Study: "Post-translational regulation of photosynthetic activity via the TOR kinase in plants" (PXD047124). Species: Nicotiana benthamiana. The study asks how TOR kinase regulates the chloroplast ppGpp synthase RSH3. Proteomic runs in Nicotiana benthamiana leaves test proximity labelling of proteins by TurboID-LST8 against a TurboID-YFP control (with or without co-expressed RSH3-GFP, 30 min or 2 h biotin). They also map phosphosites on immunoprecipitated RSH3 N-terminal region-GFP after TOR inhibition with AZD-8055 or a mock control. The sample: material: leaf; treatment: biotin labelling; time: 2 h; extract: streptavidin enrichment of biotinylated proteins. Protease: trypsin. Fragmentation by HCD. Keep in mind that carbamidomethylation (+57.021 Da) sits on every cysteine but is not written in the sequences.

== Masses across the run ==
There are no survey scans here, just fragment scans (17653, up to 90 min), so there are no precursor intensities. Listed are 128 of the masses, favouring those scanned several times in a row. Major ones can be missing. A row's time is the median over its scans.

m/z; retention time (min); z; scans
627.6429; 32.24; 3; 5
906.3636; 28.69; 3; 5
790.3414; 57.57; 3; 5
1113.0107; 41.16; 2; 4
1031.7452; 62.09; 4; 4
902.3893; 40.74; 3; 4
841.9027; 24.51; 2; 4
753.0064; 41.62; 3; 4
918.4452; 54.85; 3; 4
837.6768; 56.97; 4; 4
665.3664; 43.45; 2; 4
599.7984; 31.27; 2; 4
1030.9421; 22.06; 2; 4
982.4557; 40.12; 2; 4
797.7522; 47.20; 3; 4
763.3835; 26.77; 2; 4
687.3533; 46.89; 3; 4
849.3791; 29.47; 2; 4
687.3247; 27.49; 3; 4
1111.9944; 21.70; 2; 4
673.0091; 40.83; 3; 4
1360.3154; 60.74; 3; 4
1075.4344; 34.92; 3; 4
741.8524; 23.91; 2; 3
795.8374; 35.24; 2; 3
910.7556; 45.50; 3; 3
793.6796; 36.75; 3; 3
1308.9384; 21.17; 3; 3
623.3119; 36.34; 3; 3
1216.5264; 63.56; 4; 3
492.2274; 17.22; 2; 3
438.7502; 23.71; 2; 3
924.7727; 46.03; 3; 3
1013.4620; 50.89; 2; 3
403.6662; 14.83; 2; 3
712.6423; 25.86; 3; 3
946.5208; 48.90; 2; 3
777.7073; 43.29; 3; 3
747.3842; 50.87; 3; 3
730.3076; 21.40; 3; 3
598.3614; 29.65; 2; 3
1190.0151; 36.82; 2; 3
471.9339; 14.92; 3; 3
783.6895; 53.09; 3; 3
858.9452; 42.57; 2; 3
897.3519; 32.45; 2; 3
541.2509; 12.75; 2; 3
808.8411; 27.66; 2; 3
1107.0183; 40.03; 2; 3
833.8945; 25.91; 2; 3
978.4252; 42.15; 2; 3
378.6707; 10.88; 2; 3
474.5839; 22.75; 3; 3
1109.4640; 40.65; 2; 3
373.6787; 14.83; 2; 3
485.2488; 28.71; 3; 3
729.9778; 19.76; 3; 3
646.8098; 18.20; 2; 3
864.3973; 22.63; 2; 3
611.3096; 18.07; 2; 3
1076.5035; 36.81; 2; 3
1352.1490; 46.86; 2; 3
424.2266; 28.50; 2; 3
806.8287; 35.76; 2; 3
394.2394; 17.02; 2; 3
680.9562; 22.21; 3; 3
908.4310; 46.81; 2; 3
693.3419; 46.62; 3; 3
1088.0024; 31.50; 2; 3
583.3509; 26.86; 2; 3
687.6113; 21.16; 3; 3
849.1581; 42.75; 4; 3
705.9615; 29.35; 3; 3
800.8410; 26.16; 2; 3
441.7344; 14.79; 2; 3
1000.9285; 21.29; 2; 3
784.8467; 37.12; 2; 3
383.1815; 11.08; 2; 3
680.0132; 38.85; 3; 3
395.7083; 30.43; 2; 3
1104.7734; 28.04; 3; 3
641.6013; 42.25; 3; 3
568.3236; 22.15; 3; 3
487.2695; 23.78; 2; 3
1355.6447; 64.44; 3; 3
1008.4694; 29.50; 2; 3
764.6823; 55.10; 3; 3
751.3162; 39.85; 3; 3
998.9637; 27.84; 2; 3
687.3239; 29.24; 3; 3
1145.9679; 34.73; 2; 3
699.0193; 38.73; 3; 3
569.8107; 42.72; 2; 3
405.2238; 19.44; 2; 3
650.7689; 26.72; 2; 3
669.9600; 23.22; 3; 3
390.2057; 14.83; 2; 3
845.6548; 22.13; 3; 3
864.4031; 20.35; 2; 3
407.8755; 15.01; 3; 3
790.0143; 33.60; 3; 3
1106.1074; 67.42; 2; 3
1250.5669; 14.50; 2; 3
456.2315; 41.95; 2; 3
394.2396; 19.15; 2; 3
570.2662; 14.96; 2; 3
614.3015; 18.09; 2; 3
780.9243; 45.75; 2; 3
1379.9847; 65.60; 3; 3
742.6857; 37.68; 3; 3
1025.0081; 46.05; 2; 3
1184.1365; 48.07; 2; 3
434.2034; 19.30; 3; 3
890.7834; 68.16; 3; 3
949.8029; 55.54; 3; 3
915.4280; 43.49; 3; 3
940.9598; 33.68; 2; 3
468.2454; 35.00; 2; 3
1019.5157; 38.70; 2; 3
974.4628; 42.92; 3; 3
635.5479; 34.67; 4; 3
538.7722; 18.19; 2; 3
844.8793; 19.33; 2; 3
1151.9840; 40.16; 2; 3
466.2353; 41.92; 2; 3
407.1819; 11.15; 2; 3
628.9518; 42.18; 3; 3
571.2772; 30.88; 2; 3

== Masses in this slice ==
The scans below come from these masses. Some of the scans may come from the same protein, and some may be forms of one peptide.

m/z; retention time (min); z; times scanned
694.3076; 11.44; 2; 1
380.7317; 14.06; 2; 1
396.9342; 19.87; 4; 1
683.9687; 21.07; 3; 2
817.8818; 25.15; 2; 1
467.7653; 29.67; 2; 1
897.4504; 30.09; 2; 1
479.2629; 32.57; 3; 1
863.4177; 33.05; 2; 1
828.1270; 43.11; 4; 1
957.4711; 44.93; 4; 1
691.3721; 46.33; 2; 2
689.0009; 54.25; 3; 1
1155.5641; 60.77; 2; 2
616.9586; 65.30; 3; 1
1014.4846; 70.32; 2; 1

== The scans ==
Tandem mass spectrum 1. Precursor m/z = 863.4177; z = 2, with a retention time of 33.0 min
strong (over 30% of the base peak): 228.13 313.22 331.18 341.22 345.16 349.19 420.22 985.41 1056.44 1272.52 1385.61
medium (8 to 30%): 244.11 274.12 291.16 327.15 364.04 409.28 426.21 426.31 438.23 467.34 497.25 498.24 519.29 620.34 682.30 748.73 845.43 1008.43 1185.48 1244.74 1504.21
Best hit: LGGLLSEASSEEDFSGK
Conf.: probable
Close rivals: -
Annotation: y12 1272.52, b3 228.13, a4 313.22, y4-H2O 420.22, b4 341.22, y10 1056.44, y9 985.41, y13 1385.61, y11 1185.48, y3 291.16, y4 438.23, y6 682.30

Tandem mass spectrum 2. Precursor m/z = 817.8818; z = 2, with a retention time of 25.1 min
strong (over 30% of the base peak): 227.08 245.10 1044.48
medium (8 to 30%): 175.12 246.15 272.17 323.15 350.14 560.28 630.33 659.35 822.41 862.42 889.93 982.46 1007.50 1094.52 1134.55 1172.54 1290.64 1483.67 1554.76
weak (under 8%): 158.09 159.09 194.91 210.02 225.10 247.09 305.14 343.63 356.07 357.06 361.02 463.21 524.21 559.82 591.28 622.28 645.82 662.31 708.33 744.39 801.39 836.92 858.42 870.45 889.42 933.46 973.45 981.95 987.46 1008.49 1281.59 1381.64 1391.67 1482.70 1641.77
Best hit: ADYLQGENNPNFPR
Conf.: confident
Close rivals: -
Annotation: y9 1044.48, y10 1172.54, b3 350.14, y5 630.33, y2 272.17, y1 175.12, y7 858.42, y6 744.39, y8 987.46, b5 591.28, y1-NH3 158.09

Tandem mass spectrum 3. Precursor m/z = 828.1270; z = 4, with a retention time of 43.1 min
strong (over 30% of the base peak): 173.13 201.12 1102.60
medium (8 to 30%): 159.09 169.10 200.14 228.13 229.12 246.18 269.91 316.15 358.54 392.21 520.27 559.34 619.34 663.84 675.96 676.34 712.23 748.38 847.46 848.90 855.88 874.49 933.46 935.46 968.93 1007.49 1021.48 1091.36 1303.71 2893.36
Best hit: unidentified

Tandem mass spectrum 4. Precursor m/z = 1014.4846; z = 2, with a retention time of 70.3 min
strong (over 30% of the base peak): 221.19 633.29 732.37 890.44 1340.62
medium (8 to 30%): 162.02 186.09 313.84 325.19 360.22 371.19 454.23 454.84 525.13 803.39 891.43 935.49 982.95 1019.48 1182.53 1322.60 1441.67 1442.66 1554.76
Best hit: EFLENVLMDGFNDMPKK as its M+1 isotope
Conf.: possible
Close rivals: -
Annotation: b5 633.29, b6 732.37, y10 1182.53

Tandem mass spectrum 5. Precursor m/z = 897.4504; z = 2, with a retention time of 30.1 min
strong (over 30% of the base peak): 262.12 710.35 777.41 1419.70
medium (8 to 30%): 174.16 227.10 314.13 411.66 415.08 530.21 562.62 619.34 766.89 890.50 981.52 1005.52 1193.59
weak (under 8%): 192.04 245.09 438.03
Best hit: FNIPESTDIGTSVGTGAK
Conf.: probable
Close rivals: -
Annotation: b2 262.12, y15 1419.70, y15++ 710.35, y9 777.41, y10 890.50, y13 1193.59, internal PESTD 530.21, y11 1005.52, internal PES 314.13, y16++ 766.89, y7 619.34, internal PE 227.10, b2-NH3 245.09

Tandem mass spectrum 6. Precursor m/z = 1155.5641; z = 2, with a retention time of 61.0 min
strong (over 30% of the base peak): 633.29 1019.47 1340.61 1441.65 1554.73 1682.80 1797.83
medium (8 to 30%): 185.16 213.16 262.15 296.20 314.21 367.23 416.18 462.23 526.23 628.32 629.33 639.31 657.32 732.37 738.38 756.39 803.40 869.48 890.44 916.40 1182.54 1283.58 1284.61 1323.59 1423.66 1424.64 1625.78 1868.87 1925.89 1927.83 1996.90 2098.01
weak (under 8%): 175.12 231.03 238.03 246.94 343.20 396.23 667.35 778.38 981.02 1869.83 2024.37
Best hit: not identified

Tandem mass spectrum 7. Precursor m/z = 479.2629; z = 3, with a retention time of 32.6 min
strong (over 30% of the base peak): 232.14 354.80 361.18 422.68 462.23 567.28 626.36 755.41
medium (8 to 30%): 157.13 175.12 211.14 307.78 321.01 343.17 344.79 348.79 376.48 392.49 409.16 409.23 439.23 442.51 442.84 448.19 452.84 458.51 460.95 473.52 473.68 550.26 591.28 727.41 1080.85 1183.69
Best hit: no confident match

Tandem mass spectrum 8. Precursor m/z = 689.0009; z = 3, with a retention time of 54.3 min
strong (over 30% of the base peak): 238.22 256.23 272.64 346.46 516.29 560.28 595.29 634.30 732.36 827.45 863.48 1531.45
Best hit: ILMGTYALSAGYYDAYYK as its M+2 isotope
Conf.: unlikely
Close rivals: -
Annotation: b8 863.48, b7-H2O 732.36, y4++ 272.64, b5 516.29

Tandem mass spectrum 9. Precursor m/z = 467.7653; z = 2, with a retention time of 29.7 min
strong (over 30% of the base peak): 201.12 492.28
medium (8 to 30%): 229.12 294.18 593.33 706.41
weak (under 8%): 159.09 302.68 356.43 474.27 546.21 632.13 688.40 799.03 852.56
Best hit: DLLTPTFK
Conf.: confident
Close rivals: -
Annotation: a2 201.12, y4 492.28, y5 593.33, y6 706.41, b2 229.12, y2 294.18, y4-H2O 474.27, y6-H2O 688.40

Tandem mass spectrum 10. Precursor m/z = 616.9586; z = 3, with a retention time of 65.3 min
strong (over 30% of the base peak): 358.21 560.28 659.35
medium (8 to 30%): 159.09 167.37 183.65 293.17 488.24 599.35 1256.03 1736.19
Best hit: DGRANGGERFDLSDNPK as its M+1 isotope
Conf.: unlikely
Close rivals: -
Annotation: y5 560.28, y3 358.21

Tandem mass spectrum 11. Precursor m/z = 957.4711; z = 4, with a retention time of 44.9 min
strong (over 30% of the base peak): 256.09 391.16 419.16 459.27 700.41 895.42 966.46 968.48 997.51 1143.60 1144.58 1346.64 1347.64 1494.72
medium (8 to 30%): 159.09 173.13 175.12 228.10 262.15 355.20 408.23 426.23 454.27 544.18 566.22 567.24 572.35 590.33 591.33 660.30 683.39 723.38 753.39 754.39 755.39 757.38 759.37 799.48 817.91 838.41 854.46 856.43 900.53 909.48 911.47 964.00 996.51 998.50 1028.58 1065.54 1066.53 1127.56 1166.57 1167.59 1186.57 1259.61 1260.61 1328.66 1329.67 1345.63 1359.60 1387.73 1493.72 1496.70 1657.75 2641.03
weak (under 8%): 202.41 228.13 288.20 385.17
Best hit: no reliable match

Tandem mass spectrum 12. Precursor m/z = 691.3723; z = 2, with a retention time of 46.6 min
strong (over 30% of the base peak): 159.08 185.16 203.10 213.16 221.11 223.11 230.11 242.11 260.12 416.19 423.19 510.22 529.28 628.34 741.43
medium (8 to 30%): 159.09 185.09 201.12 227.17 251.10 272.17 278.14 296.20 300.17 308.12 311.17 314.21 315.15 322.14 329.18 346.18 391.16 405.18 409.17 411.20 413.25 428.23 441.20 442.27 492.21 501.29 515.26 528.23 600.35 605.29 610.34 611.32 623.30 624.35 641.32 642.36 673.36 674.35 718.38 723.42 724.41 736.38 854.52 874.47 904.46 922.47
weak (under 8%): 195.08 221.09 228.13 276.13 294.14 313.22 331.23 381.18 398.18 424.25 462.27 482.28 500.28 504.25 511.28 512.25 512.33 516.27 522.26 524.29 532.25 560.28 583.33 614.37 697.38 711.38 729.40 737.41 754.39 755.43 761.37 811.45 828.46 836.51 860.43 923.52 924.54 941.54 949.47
Best hit: unassigned

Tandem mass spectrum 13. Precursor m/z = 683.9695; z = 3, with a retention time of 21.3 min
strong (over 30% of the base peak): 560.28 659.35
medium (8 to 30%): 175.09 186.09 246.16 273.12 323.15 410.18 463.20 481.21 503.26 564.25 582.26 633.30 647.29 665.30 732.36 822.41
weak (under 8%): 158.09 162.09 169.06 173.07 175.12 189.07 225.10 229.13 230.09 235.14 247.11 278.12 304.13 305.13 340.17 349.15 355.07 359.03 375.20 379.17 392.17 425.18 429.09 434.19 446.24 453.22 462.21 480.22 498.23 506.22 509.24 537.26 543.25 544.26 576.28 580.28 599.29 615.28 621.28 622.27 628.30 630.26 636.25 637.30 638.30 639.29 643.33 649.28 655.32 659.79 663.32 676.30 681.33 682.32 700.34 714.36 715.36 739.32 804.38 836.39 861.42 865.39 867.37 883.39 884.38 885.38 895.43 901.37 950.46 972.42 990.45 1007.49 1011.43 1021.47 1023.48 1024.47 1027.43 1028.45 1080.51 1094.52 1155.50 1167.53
Best hit: no peptide assigned

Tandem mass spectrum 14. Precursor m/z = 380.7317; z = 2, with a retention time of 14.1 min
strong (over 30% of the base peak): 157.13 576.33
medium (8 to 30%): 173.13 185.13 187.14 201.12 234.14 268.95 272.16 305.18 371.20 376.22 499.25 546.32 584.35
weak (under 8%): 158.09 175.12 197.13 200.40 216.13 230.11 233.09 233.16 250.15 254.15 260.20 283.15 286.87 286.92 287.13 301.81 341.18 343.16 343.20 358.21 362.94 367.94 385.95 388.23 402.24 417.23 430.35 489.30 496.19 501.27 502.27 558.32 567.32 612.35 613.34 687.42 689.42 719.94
Best hit: AISLAASK
Conf.: confident
Close rivals: -
Annotation: a2 157.13, y6 576.33, y4 376.22, y2 234.14, b3 272.16, b2 185.13, internal IS 201.12, y3 305.18, internal IS-CO 173.13, y5 489.30, internal SLAA 343.20, y2-H2O 216.13, y6-H2O 558.32, b3-H2O 254.15, internal AAS 230.11, y7 689.42, y4-H2O 358.21

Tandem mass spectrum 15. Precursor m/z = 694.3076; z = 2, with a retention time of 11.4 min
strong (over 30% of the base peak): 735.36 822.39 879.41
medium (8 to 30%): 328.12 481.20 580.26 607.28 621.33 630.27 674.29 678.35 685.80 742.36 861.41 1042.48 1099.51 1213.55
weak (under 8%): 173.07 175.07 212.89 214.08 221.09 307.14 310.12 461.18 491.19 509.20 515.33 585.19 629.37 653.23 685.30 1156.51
Best hit: SSGGGYGSGGGGSSSVK
Conf.: confident
Close rivals: -
Annotation: y11 879.41, y9 735.36, y10 822.39, y8 678.35, y13 1099.51, y12 1042.48, a6 481.20, y15 1213.55, y7 621.33, y15++ 607.28, b5-H2O 328.12, y11-H2O 861.41, parent-NH3++ 685.80, y14 1156.51, parent-H2O++ 685.30, b3-H2O 214.08, b6-H2O 491.19, b6 509.20, internal GY 221.09, b2 175.07

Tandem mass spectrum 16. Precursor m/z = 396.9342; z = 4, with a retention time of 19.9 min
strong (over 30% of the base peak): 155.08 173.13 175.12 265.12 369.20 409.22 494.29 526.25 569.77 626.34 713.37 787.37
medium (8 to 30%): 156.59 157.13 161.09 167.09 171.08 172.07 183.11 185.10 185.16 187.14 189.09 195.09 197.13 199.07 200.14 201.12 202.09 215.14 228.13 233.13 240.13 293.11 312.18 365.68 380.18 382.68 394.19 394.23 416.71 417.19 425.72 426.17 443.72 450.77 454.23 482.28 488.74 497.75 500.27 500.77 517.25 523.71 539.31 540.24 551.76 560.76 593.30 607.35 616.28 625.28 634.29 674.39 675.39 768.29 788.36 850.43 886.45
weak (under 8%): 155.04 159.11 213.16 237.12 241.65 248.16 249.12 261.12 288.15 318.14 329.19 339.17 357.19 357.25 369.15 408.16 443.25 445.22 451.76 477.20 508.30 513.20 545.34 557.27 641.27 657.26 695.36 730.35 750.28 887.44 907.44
Best hit: GPYESGSGHSSGLGHR
Conf.: confident
Close rivals: -
Annotation: y12++ 569.77, y3 369.20, y7 713.37, internal YE-CO 265.12, b2 155.08, y1 175.12, y11++ 526.25, y6 626.34, y12-H2O++ 560.76, y5 539.31, y8++ 425.72, y13-H2O++ 625.28, y13++ 634.29, y2 312.18, internal YE 293.11, y4-NH3++ 233.13, internal GH 195.09, y3++ 185.10, y10++ 497.75, y2++ 156.59, y9++ 454.23, y15++++ 382.68, y11-H2O++ 517.25, y10-H2O++ 488.74, y4 482.28, y8 850.43, internal GH-CO 167.09, y12+++ 380.18, y8-H2O++ 416.71, b11++ 523.71, internal GLG 228.13, y7++ 357.19, y4++ 241.65, internal PY 261.12, b3 318.14, y9-H2O++ 445.22, y7-H2O 695.36, internal PYES 477.20, y9 907.44, internal SGHS 369.15

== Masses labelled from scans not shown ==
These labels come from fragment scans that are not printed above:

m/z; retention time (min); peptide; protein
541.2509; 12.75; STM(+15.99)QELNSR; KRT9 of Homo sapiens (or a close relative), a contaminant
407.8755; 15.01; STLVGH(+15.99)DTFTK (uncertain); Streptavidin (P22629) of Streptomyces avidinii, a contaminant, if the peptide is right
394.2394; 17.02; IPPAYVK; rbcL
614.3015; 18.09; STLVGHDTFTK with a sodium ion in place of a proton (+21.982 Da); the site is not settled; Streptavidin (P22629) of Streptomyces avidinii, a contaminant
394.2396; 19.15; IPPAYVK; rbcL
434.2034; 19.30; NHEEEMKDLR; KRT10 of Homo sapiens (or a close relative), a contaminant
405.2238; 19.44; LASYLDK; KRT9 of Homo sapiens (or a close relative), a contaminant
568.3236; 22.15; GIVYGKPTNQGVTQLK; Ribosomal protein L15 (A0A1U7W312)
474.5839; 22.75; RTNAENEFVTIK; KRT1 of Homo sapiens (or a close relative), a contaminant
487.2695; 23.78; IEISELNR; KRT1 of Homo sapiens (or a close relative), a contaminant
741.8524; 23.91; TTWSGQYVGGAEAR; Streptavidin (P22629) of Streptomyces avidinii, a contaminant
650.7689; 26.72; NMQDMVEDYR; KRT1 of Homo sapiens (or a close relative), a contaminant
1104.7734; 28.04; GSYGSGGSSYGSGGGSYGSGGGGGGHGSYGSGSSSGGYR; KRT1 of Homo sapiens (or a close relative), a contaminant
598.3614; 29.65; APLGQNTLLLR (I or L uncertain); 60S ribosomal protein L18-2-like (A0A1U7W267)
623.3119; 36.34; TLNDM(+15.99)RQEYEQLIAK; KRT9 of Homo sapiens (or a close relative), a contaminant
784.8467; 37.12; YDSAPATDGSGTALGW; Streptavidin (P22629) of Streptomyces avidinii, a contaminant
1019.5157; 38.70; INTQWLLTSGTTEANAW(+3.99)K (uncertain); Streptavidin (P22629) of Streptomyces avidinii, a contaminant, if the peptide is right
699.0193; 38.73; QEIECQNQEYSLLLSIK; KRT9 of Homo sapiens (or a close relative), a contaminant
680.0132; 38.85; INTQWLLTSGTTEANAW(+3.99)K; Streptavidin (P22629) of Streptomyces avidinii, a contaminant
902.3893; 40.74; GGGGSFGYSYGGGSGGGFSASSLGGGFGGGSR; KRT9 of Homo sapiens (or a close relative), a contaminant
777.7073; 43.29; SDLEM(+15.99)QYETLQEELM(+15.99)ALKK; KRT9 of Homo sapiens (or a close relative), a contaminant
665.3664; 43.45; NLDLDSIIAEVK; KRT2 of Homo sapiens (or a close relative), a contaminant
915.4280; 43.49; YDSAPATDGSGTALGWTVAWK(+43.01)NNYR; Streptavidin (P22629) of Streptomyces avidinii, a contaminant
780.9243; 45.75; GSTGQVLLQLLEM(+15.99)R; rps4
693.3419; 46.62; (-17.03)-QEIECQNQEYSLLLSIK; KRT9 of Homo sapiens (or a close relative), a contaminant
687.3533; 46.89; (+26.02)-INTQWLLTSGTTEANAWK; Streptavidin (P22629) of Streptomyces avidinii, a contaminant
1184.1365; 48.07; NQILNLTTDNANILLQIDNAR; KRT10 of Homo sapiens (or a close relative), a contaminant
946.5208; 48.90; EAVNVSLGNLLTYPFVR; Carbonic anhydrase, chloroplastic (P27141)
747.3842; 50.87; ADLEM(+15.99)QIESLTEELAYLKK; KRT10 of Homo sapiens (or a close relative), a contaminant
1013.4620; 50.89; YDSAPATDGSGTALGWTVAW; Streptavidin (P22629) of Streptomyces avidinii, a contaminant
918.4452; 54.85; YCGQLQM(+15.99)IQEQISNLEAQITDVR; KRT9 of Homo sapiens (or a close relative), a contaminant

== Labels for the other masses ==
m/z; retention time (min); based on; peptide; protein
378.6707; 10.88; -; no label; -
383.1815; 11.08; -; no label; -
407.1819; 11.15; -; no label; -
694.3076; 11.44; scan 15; SSGGGYGSGGGGSSSVK; KRT2 of Homo sapiens (or a close relative), a contaminant
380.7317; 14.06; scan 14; AISLAASK; rpl16
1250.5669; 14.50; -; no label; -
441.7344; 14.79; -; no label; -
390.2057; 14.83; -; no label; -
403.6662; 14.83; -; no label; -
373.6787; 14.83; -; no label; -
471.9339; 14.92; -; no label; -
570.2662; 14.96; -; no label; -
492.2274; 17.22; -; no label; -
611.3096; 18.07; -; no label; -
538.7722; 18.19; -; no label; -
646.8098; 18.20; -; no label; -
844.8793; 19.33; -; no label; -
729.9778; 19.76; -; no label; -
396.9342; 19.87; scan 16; GPYESGSGHSSGLGHR; HRNR of Homo sapiens, a contaminant
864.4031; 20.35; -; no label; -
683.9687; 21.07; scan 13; no label; -
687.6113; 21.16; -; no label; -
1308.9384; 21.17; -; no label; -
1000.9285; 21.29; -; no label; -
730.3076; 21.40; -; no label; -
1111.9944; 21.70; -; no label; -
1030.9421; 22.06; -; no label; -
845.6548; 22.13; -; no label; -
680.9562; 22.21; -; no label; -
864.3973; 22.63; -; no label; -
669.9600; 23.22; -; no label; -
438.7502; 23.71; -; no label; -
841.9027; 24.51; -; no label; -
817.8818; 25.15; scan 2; ADYLQGENNPNFPR; Respiratory burst oxidase homolog protein C (A0A1S3YBQ2)
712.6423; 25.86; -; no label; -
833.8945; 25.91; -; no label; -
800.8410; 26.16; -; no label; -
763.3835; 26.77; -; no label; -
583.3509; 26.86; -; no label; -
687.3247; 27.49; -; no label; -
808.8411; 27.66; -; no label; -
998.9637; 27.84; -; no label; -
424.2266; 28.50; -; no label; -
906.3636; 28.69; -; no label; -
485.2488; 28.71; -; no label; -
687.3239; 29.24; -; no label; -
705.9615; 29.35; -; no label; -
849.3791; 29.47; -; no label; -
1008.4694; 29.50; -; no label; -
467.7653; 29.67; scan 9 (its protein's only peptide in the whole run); DLLTPTFK; Long-chain-fatty-acid--CoA ligase (A0A1U7WKG5) (rests on one peptide)
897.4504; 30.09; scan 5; FNIPESTDIGTSVGTGAK; Respiratory burst oxidase homolog protein C (A0A1S3YBQ2)
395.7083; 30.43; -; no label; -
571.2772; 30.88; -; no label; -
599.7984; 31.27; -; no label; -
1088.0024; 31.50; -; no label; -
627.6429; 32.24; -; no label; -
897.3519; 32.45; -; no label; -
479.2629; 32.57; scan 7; no label; -
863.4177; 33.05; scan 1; LGGLLSEASSEEDFSGK; Leucine aminopeptidase 2, chloroplastic (A0A1U7Y8G1)
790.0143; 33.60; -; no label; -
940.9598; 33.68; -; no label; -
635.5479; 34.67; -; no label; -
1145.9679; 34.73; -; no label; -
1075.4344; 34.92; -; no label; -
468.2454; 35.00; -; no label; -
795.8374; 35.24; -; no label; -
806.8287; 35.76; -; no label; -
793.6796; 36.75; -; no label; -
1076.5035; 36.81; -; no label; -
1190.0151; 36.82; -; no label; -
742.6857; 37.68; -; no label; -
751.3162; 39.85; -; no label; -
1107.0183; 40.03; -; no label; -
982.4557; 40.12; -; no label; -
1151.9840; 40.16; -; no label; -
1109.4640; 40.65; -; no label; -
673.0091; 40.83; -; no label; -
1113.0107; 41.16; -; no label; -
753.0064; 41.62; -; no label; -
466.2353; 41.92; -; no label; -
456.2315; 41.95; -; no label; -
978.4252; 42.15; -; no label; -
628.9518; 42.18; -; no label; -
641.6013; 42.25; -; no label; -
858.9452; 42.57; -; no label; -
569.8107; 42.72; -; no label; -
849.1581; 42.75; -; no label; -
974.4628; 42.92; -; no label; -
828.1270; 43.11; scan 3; no label; -
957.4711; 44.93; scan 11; no label; -
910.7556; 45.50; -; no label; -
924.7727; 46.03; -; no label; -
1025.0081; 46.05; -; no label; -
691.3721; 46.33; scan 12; no label; -
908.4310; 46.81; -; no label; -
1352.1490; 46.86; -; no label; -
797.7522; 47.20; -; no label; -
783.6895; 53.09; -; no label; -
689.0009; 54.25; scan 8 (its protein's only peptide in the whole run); ILMGTYALSAGYYDAYYK as its M+2 isotope (only a guess); Glutamyl-tRNA(Gln) amidotransferase subunit A, chloroplastic/mitochondrial (A0A1U7YQ78), if the peptide is right (rests on one peptide)
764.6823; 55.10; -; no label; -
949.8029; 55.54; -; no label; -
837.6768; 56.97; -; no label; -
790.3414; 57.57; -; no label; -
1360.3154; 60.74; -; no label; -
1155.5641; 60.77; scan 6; no label; -
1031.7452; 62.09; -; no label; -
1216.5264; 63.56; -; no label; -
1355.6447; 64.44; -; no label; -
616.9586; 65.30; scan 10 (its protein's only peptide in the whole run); DGRANGGERFDLSDNPK as its M+1 isotope (only a guess); Serrate RNA effector molecule isoform X1 (A0A1U7VB37), if the peptide is right (rests on one peptide)
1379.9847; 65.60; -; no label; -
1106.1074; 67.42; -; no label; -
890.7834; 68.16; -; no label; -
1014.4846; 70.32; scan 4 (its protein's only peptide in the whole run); EFLENVLMDGFNDMPKK as its M+1 isotope (only a guess); LOW QUALITY PROTEIN: (E,E)-geranyllinalool synthase-like (A0A1S4BWQ9), if the peptide is right (rests on one peptide)

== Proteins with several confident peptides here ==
- Scans 2 and 5: 2 peptides of Respiratory burst oxidase homolog protein C (LOC107774415, A0A1S3YBQ2, Nicotiana tabacum). These scans cover residues 47-64 and 701-714 of its 939 residues.